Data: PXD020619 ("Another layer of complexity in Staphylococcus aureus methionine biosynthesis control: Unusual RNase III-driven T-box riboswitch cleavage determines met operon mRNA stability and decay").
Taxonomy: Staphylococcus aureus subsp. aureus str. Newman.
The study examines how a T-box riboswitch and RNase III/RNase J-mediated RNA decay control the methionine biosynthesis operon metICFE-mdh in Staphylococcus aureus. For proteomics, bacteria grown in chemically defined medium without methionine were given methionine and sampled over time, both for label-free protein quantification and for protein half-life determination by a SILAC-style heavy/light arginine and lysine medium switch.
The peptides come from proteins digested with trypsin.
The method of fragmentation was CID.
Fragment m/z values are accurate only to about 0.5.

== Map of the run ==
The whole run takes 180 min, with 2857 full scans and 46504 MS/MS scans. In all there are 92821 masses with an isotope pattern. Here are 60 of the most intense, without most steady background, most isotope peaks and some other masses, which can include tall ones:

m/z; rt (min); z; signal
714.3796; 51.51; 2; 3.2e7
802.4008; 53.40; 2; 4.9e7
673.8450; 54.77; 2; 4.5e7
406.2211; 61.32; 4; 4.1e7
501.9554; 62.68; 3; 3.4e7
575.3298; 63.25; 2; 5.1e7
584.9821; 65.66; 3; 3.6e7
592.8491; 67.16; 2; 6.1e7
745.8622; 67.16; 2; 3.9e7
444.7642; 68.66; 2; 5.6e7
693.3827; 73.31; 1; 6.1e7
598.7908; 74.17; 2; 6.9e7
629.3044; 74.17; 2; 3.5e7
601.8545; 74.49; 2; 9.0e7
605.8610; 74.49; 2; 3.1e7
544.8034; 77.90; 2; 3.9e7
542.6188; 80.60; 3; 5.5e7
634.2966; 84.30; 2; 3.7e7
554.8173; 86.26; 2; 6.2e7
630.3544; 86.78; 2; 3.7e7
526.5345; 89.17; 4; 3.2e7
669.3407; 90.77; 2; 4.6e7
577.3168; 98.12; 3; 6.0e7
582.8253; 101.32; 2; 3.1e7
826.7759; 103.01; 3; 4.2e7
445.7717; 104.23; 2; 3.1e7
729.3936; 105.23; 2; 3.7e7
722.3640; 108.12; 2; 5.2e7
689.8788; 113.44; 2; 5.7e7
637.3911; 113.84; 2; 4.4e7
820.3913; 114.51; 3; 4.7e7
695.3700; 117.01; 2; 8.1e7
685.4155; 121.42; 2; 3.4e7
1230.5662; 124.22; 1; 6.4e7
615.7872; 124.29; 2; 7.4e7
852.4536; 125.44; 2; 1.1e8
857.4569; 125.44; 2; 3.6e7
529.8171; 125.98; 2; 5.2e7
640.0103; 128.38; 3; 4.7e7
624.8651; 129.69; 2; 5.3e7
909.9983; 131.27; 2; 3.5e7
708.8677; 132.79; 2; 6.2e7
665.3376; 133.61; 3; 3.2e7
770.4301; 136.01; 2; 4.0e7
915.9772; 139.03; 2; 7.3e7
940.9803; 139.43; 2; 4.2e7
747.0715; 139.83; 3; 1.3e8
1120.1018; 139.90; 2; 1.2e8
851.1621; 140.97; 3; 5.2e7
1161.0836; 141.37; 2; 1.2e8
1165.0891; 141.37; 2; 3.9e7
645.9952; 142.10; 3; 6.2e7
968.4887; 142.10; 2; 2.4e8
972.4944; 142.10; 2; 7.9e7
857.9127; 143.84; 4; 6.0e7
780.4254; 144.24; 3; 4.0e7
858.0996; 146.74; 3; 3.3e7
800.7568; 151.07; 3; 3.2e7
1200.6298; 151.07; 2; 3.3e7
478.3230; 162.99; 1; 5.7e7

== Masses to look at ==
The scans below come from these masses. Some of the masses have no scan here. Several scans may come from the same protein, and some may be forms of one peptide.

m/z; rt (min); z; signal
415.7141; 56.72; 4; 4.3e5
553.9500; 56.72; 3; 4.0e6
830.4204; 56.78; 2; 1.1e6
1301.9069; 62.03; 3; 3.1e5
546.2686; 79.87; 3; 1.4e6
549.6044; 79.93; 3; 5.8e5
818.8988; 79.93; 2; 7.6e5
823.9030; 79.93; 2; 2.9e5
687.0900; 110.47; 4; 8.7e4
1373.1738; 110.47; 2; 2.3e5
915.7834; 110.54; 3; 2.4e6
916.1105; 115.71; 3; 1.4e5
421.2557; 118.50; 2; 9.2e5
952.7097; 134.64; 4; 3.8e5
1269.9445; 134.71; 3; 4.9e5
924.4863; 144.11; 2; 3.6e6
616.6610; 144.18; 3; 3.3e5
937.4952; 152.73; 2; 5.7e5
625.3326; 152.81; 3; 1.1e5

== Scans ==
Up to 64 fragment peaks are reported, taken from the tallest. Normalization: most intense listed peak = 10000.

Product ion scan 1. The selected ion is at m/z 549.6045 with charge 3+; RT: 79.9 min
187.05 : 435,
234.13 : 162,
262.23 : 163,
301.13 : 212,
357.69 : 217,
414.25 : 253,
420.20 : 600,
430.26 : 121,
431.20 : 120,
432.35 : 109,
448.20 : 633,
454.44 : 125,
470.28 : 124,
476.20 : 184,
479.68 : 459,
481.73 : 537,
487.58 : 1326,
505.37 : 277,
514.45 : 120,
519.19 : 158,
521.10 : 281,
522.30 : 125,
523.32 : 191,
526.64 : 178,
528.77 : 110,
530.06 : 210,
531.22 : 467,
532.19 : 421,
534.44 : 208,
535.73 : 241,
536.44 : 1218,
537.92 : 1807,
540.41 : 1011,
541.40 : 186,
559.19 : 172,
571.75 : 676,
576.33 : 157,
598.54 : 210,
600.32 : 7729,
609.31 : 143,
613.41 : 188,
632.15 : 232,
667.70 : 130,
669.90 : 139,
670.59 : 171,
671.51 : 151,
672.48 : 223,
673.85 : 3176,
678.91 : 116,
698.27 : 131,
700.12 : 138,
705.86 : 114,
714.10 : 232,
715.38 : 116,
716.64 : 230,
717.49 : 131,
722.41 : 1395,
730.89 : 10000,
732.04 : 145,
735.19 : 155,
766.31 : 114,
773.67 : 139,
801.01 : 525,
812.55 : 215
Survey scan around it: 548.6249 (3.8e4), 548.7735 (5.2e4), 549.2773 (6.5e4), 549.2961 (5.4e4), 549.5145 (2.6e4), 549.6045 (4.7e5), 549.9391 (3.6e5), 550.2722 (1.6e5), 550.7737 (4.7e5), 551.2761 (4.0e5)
Top candidate: GENFGALMITHYQR(+10), probability 0.99
Protein: FeS assembly ATPase SufC (sufC, A0A0H3K7Q2)
What each peak is:
mz,ion
414.25,y6++
479.68,y7++
536.44,y8++
571.75,y9++
600.32,y10++
673.85,y11++
730.89,y12++
487.58,y12+++
187.05,b2
301.13,b3
448.20,b4
505.37,b5

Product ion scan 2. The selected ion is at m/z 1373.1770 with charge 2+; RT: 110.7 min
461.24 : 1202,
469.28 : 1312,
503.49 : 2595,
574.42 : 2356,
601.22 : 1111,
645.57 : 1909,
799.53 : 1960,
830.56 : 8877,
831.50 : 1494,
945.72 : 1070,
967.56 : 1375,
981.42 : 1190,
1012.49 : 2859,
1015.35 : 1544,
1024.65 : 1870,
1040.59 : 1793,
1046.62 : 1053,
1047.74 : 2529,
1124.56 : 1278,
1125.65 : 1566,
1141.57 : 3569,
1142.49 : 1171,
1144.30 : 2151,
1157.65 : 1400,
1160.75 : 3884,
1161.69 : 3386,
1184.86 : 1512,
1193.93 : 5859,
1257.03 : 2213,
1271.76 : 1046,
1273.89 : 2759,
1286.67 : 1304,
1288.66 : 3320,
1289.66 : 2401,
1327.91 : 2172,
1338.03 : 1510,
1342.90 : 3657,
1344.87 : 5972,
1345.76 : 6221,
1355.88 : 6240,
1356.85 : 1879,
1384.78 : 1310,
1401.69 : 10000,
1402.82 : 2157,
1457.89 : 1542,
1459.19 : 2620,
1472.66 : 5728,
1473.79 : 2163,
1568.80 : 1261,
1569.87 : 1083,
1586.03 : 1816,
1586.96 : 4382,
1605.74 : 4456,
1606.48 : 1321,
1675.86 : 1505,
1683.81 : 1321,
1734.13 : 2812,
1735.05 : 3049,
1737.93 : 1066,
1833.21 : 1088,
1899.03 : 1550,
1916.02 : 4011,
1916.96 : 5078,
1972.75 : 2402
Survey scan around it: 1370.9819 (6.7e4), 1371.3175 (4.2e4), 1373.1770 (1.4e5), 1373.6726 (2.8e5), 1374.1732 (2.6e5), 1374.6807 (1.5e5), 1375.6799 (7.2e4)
Top candidate: MIDHGMNNVEFIAINTDGQALNLSK, probability 0.99
Protein: Cell division protein FtsZ (ftsZ, P0A031)
What each peak is:
mz,ion
461.24,y4
574.42,y5
645.57,y6
830.56,y8
945.72,y9
1046.62,y10
1160.75,y11
1273.89,y12
1344.87,y13
1457.89,y14
1734.13,y16
1833.21,y17
1193.93,y22++
799.53,b7
1012.49,b9
1141.57,b10
1288.66,b11
1401.69,b12
1472.66,b13
1586.03,b14
1916.02,b17
1972.75,b18
1184.86,y22-H2O++
1124.56,b10-NH3
1271.76,b11-NH3
1384.78,b12-NH3
1568.80,b14-NH3
1899.03,b17-NH3
469.28,a4
831.50,y8 M+1
1142.49,b10 M+1
1161.69,y11 M+1
1289.66,b11 M+1
1345.76,y13 M+1
1402.82,b12 M+1
1473.79,b13 M+1
1569.87,b14-NH3 M+1
1735.05,y16 M+1
1916.96,b17 M+1

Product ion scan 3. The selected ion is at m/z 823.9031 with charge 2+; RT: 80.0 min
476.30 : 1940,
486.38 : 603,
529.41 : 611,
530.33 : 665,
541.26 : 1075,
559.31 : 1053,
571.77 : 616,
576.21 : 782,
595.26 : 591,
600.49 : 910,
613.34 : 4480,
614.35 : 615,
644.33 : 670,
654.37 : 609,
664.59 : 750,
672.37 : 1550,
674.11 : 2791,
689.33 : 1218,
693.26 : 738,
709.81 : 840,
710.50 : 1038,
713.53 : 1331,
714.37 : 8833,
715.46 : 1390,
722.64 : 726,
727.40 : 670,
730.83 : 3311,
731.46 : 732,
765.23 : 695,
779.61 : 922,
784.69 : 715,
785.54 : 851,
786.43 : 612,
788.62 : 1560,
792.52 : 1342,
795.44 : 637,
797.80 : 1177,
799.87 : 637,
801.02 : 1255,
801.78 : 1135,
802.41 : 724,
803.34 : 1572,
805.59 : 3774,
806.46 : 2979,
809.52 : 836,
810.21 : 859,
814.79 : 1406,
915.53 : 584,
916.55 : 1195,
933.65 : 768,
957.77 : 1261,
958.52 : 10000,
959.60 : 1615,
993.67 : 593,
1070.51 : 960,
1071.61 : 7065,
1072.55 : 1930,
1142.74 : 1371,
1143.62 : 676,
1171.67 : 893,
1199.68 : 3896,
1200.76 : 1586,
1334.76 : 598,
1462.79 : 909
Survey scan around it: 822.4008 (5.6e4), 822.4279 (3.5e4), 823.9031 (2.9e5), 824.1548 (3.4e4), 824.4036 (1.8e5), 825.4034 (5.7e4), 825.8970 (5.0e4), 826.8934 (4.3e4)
The same neutral mass as scan 1, in a different charge state and at about the same time. Shared peaks include that scan's y9++, y10++, y11++ and y12++.
Top candidate: GENFGALMITHYQR(+10), probability 0.99
Protein: FeS assembly ATPase SufC (sufC, A0A0H3K7Q2)
What each peak is:
mz,ion
476.30,y3
613.34,y4
714.37,y5
958.52,y7
1071.61,y8
1142.74,y9
571.77,y9++
1199.68,y10
600.49,y10++
674.11,y11++
730.83,y12++
795.44,y13++
576.21,b6
689.33,b7
933.65,b9
1171.67,b11
1334.76,b12
1462.79,b13
595.26,y4-H2O
809.52,y6-H2O
559.31,b6-NH3
672.37,b7-NH3
802.41,b8-H2O
803.34,b8-NH3
915.53,b9-H2O
916.55,b9-NH3
814.79,parent-H2O++
614.35,y4 M+1
715.46,y5 M+1
959.60,y7 M+1
1072.55,y8 M+1
1200.76,y10 M+1

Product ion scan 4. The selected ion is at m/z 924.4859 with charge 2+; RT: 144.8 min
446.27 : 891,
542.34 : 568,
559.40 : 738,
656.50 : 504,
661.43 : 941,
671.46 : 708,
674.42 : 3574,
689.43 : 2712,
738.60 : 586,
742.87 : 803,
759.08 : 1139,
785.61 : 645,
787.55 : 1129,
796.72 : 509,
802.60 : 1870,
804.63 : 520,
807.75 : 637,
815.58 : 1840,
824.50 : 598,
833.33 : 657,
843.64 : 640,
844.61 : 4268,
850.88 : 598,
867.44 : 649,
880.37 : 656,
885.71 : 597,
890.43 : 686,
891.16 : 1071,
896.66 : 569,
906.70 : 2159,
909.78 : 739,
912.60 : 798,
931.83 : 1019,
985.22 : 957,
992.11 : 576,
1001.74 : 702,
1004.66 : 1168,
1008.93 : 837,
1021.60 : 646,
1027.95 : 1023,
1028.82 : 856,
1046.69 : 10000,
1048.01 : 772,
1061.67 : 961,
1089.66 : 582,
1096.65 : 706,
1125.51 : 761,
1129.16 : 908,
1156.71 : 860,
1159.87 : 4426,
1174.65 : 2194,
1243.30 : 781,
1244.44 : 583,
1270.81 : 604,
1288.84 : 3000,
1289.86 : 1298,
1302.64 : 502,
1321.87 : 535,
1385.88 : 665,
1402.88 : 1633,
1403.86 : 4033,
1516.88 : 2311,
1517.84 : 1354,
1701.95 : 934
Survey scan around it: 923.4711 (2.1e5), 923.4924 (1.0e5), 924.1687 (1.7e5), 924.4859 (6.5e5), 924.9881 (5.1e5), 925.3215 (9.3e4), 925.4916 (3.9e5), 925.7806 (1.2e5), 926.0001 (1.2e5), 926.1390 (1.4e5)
Top candidate: FAILDEIDSGLDIDALK, probability 0.99
Protein: FeS assembly ATPase SufC (sufC, A0A0H3K7Q2)
What each peak is:
mz,ion
446.27,y4
559.40,y5
674.42,y6
787.55,y7
844.61,y8
931.83,y9
1046.69,y10
1159.87,y11
1288.84,y12
1403.86,y13
1516.88,y14
759.08,y14++
815.58,y15++
689.43,b6
802.60,b7
1004.66,b9
1061.67,b10
1174.65,b11
1402.88,b13
1701.95,b16
656.50,y6-H2O
1270.81,y12-H2O
1385.88,y13-H2O
671.46,b6-H2O
1156.71,b11-H2O
661.43,a6

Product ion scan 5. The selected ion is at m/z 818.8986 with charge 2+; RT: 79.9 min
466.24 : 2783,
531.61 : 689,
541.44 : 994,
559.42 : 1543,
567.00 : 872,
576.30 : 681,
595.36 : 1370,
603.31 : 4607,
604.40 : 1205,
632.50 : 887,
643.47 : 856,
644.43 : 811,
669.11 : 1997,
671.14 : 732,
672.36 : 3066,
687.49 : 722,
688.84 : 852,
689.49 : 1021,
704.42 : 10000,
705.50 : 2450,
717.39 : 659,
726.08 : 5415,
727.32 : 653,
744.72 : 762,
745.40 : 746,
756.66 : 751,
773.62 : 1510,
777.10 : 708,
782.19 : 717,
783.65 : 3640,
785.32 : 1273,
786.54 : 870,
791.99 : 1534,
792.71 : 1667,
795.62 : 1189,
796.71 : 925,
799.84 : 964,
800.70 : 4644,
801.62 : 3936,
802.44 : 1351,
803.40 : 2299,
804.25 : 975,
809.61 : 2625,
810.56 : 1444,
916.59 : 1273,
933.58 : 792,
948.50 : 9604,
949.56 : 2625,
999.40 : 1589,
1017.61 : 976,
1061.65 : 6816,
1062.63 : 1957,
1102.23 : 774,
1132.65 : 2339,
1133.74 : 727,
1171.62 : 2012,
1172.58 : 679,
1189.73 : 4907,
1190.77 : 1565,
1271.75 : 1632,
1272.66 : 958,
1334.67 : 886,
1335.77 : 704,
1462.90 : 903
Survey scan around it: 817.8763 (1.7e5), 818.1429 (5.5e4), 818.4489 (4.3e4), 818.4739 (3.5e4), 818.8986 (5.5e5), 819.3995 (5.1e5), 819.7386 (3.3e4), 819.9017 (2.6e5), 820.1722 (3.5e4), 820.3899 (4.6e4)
Relative to scan 3, this peptide measures about 10.01 Da lighter. Recurring here: scan 3's b6, b7, b9, b11 and b12. Shifted by that mass: that scan's y3 to 466.24, y4 to 603.31, y5 to 704.42, y7 to 948.50, y8 to 1061.65.
Top candidate: GENFGALMITHYQR, probability 0.99
Protein: FeS assembly ATPase SufC (sufC, A0A0H3K7Q2)
What each peak is:
mz,ion
466.24,y3
603.31,y4
704.42,y5
948.50,y7
1061.65,y8
531.61,y8++
1132.65,y9
567.00,y9++
1189.73,y10
595.36,y10++
669.11,y11++
726.08,y12++
576.30,b6
689.49,b7
933.58,b9
1171.62,b11
1334.67,b12
687.49,y5-NH3
672.36,b7-NH3
803.40,b8-NH3
1017.61,b10-NH3
604.40,y4 M+1
705.50,y5 M+1
804.25,b8-NH3 M+1
949.56,y7 M+1
1062.63,y8 M+1
1133.74,y9 M+1
1190.77,y10 M+1
1335.77,b12 M+1

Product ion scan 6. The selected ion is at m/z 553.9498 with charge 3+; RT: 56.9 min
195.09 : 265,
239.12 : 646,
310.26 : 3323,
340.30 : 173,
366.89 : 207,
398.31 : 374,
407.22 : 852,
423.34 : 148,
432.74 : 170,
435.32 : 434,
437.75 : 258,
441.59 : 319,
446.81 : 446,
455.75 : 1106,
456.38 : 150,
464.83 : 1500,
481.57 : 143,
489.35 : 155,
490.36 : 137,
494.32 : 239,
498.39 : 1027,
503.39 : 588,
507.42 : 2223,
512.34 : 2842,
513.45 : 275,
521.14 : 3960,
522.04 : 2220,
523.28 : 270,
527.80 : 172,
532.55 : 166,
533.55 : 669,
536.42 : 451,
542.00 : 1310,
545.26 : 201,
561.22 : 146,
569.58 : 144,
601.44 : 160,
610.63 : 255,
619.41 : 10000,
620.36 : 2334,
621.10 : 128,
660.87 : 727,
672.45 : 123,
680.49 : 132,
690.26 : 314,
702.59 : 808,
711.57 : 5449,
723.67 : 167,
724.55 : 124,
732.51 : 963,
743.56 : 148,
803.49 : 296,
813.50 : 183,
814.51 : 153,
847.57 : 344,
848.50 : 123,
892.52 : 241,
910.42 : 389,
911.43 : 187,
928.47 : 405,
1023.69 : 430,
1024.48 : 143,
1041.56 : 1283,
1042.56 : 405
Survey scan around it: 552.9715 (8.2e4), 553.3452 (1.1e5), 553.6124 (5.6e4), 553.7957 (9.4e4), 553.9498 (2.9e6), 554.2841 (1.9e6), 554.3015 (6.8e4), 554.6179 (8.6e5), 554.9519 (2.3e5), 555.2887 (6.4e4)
Top candidate: THTTKEDDIPSFIR, probability 0.99
Protein: Cell division protein FtsZ (ftsZ, P0A031)
What each peak is:
mz,ion
435.32,y3
619.41,y5
732.51,y6
366.89,y6++
847.57,y7
610.63,y10++
660.87,y11++
711.57,y12++
239.12,b2
407.22,b7++
928.47,b8
464.83,b8++
1041.56,b9
521.14,b9++
702.59,y12-H2O++
398.31,b7-H2O++
910.42,b8-H2O
455.75,b8-H2O++
512.34,b9-H2O++
310.26,y5++ or b8+++
620.36,y5 M+1
848.50,y7 M+1
1042.56,b9 M+1

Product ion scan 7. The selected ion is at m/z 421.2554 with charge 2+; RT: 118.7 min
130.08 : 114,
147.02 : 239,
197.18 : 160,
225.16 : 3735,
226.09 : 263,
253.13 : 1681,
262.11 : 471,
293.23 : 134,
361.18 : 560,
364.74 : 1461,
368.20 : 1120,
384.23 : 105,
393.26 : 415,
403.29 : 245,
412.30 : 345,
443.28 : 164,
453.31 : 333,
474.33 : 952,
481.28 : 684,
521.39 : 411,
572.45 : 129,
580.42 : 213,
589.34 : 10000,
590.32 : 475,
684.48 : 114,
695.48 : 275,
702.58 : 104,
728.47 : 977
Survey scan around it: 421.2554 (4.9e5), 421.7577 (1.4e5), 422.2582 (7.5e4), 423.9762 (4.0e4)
Top candidate: (+26)-LLDIVDK, probability 0.60
Protein: Cell division protein FtsZ (ftsZ, P0A031), if the peptide is right
What each peak is:
mz,ion
147.02,y1
262.11,y2
361.18,y3
474.33,y4
589.34,y5
253.13,b2
368.20,b3
481.28,b4
580.42,b5
695.48,b6
130.08,y1-NH3
225.16,a2
453.31,a4
412.30,parent-H2O++
590.32,y5 M+1

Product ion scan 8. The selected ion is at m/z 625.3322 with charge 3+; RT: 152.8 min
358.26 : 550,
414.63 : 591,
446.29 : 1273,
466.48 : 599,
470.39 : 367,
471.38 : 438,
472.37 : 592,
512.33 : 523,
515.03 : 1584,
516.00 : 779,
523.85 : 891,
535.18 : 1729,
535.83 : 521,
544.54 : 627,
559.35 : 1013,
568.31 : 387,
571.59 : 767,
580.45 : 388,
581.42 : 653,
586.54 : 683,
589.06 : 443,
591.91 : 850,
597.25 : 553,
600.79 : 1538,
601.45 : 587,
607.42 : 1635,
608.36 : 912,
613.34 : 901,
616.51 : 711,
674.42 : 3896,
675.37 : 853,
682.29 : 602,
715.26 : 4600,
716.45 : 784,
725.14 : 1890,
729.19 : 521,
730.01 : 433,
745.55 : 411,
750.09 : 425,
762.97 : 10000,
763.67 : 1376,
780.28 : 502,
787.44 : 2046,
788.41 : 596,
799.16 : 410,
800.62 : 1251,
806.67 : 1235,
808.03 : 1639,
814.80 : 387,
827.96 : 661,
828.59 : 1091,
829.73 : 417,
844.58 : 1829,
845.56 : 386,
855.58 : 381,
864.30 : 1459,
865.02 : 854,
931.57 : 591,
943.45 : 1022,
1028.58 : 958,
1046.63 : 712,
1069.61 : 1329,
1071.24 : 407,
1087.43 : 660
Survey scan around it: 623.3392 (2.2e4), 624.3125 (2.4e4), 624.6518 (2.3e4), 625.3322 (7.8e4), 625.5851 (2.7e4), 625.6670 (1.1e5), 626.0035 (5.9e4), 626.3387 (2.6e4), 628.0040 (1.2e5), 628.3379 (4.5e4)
Against scan 4, the neutral mass is about 26.02 Da heavier. Shared peaks include that scan's y4, y5, y6, y7, y8, y9 and y10. Shifted by that mass: scan 4's b7 to 828.59.
Top candidate: (+26)-FAILDEIDSGLDIDALK, probability 0.85
Protein: FeS assembly ATPase SufC (sufC, A0A0H3K7Q2)
What each peak is:
mz,ion
446.29,y4
559.35,y5
674.42,y6
787.44,y7
844.58,y8
931.57,y9
466.48,y9++
1046.63,y10
523.85,y10++
580.45,y11++
358.26,b3
471.38,b4
828.59,b7
943.45,b8
472.37,b8++
600.79,b11++
808.03,b15++
1028.58,y10-H2O
806.67,y15-H2O++
568.31,b5-H2O
591.91,b11-H2O++
715.26,b13++ or b6
675.37,y6 M+1
788.41,y7 M+1
829.73,b7 M+1
845.56,y8 M+1

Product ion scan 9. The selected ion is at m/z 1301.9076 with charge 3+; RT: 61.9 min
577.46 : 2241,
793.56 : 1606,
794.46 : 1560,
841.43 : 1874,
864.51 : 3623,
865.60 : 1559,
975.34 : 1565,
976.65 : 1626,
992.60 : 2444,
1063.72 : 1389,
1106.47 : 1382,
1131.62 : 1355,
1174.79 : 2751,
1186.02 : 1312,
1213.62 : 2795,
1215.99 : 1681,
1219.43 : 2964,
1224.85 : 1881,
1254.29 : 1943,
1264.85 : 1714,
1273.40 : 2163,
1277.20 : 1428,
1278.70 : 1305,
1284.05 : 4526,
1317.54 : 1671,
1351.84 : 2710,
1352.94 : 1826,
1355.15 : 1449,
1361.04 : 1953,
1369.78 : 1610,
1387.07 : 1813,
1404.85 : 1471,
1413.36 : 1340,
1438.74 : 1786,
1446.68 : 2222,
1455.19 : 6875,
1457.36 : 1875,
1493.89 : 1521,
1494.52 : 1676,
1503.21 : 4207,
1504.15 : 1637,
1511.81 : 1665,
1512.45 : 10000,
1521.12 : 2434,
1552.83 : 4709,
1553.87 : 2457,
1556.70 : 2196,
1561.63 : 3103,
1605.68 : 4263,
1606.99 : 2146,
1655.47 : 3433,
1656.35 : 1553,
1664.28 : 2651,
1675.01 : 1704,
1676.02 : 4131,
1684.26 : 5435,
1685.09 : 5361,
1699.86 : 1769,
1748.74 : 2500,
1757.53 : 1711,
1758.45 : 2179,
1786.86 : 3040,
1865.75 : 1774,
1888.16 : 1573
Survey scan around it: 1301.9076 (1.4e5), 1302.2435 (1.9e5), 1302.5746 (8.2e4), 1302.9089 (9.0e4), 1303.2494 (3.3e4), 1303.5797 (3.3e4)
Top candidate: SGSTGFGTSVNTSSN(deam)ATSKDESFTSNSSNAQATDSVSER, probability 0.50 or SGSTGFGTSVNTSSNATSKDESFTSN(deam)SSNAQATDSVSER, probability 0.25
The fragments leave the site open.
Protein: Cell division protein FtsZ (ftsZ, P0A031), if the peptide is right
What each peak is (top candidate):
mz,ion
577.46,y5
793.56,y7
864.51,y8
992.60,y9
1063.72,y10
1351.84,y13
1552.83,y15
1224.85,y23++
1404.85,y27++
1455.19,y28++
1512.45,y29++
1561.63,y30++
1605.68,y31++
1684.26,y33++
1254.29,y37+++
1277.20,b26++
1521.12,b31++
1606.99,b33++
1664.28,b34++
1757.53,b36++
1865.75,b38++
1438.74,b16-H2O
1355.15,b28-H2O++
865.60,y8 M+1
1352.94,y13 M+1
1553.87,y15 M+1

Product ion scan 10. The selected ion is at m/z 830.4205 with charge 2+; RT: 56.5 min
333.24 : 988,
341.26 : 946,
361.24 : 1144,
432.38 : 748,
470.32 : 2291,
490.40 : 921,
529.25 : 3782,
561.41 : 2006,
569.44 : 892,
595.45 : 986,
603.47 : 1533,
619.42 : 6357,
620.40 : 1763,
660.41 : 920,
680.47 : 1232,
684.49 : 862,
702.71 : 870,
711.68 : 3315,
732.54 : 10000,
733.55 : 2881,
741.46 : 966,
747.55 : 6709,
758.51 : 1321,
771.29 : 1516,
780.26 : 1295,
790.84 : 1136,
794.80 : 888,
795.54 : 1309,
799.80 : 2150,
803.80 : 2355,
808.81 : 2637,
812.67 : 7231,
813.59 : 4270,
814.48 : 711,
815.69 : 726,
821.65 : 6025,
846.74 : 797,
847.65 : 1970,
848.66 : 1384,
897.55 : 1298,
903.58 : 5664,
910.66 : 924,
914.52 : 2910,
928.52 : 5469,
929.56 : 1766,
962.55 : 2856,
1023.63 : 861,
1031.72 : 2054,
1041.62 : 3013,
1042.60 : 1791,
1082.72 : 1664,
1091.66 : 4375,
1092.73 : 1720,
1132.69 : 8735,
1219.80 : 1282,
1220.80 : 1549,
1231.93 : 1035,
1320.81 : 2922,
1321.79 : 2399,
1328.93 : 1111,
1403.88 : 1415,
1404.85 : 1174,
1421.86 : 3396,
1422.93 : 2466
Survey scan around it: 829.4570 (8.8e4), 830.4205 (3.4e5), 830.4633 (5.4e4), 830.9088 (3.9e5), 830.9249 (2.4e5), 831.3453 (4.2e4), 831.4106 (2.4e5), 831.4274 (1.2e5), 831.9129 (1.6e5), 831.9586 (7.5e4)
Same neutral mass as scan 6, at another charge and at about the same time. The peaks in common include that scan's b8, b9, y5, y6, y7 and y12++.
Top candidate: THTTKEDDIPSFIR, probability 0.99
Protein: Cell division protein FtsZ (ftsZ, P0A031)
What each peak is:
mz,ion
619.42,y5
732.54,y6
847.65,y7
962.55,y8
1091.66,y9
1219.80,y10
1320.81,y11
1421.86,y12
711.68,y12++
780.26,y13++
569.44,b5
928.52,b8
1041.62,b9
1403.88,y12-H2O
680.47,b6-H2O
795.54,b7-H2O
1023.63,b9-H2O
821.65,parent-H2O++
620.40,y5 M+1
733.55,y6 M+1
848.66,y7 M+1
929.56,b8 M+1
1042.60,b9 M+1
1092.73,y9 M+1
1321.79,y11 M+1
1422.93,y12 M+1

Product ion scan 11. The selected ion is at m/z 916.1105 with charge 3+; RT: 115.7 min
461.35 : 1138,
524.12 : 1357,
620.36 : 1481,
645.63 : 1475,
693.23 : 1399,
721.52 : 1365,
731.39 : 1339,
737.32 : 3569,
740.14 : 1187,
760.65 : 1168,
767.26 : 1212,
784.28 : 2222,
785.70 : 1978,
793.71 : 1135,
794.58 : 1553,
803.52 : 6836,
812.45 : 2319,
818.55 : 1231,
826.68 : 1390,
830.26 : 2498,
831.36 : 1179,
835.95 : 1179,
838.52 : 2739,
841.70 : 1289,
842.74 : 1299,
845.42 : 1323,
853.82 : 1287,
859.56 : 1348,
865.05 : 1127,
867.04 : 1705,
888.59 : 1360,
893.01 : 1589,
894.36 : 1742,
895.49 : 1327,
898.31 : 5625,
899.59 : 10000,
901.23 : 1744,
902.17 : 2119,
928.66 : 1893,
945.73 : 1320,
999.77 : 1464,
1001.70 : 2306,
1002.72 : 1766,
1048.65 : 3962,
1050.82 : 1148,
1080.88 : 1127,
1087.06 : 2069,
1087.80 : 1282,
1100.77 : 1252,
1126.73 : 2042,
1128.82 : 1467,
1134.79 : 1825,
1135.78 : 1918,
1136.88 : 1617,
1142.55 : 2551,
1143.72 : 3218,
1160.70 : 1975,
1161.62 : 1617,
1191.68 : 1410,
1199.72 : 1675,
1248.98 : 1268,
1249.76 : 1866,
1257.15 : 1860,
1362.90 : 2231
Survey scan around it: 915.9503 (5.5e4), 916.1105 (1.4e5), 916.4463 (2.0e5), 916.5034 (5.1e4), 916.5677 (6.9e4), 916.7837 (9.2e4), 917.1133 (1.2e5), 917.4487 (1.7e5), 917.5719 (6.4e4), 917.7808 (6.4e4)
Top candidate: MIDHGMN(deam)NVEFIAINTDGQALNLSK, probability 0.40 or MIDHGMNN(deam)VEFIAINTDGQALNLSK, probability 0.35
The fragments leave the site open.
Protein: Cell division protein FtsZ (ftsZ, P0A031), if the peptide is right
What each peak is (top candidate):
mz,ion
461.35,y4
945.73,y9
1160.70,y11
1142.55,b10
737.32,b13++
1087.06,b20++
1143.72,b21++
1257.15,b23++
645.63,y6 or b11++
1161.62,y11 M+1

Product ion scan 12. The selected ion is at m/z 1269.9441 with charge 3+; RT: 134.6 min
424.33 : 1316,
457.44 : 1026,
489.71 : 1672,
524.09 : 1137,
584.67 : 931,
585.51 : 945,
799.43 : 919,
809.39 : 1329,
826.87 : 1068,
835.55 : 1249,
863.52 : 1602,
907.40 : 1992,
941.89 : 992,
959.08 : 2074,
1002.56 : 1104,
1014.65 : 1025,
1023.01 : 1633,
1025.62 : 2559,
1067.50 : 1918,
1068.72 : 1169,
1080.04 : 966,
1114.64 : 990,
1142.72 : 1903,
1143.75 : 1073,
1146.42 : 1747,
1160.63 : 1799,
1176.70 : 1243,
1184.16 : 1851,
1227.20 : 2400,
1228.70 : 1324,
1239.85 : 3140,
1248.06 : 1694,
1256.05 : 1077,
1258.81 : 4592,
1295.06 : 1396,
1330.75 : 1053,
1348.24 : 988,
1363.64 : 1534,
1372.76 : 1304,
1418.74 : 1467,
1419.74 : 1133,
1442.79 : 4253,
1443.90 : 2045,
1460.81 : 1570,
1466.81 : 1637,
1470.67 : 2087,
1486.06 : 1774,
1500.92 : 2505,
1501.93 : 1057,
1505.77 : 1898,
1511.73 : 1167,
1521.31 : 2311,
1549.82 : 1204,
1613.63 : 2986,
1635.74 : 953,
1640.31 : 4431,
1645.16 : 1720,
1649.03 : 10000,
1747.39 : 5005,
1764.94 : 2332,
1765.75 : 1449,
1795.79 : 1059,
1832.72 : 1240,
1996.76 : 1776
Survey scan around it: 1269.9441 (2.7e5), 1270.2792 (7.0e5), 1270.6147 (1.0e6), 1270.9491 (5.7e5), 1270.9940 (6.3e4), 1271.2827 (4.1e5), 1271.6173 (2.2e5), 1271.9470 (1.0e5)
Top candidate: AAEESREQIEDAIQGADMVFVTSGMGGGTGTGAAPVVAK, probability 0.90
What each peak is:
mz,ion
584.67,y6
1142.72,y14
1330.75,y16
809.39,y19++
1764.94,y20
1014.65,b9
1258.81,b11
1442.79,b13
1239.85,b23++
1500.92,y18-H2O
1460.81,b29-H2O++
1795.79,b37++ or b17-H2O
1443.90,b13 M+1
1501.93,y18-H2O M+1
1765.75,y20 M+1

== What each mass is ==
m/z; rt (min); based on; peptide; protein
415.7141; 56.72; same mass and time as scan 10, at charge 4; THTTKEDDIPSFIR; ftsZ
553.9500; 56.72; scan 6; THTTKEDDIPSFIR; ftsZ
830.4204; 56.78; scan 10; THTTKEDDIPSFIR; ftsZ
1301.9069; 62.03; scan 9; SGSTGFGTSVNTSSN(deam)ATSKDESFTSNSSNAQATDSVSER (uncertain); ftsZ, if the peptide is right
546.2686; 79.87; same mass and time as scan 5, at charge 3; GENFGALMITHYQR; sufC
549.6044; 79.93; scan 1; GENFGALMITHYQR(+10); sufC
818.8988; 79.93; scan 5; GENFGALMITHYQR; sufC
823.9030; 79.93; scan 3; GENFGALMITHYQR(+10); sufC
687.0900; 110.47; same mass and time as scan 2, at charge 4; MIDHGMNNVEFIAINTDGQALNLSK; ftsZ
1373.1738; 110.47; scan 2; MIDHGMNNVEFIAINTDGQALNLSK; ftsZ
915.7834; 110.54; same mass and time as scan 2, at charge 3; MIDHGMNNVEFIAINTDGQALNLSK; ftsZ
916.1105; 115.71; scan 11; MIDHGMN(deam)NVEFIAINTDGQALNLSK (only a guess); ftsZ, if the peptide is right
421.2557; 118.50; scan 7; (+26)-LLDIVDK (uncertain); ftsZ, if the peptide is right
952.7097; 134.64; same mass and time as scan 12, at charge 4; AAEESREQIEDAIQGADMVFVTSGMGGGTGTGAAPVVAK; -
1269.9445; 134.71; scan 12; AAEESREQIEDAIQGADMVFVTSGMGGGTGTGAAPVVAK; -
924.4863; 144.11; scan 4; FAILDEIDSGLDIDALK; sufC
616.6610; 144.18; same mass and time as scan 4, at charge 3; FAILDEIDSGLDIDALK; sufC
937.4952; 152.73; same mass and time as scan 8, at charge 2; (+26)-FAILDEIDSGLDIDALK; sufC
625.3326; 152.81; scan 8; (+26)-FAILDEIDSGLDIDALK; sufC

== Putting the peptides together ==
- Scans 1, 3, 4, 5 and 8: 2 peptides of FeS assembly ATPase SufC (sufC, A0A0H3K7Q2). These scans cover residues 167-183 and 194-207 of its 253 residues.
- Scans 2, 6 and 10: 2 peptides of Cell division protein FtsZ (ftsZ, P0A031). These scans cover residues 30-54 and 365-378 of its 390 residues. Scans 7, 9 and 11 may belong here too.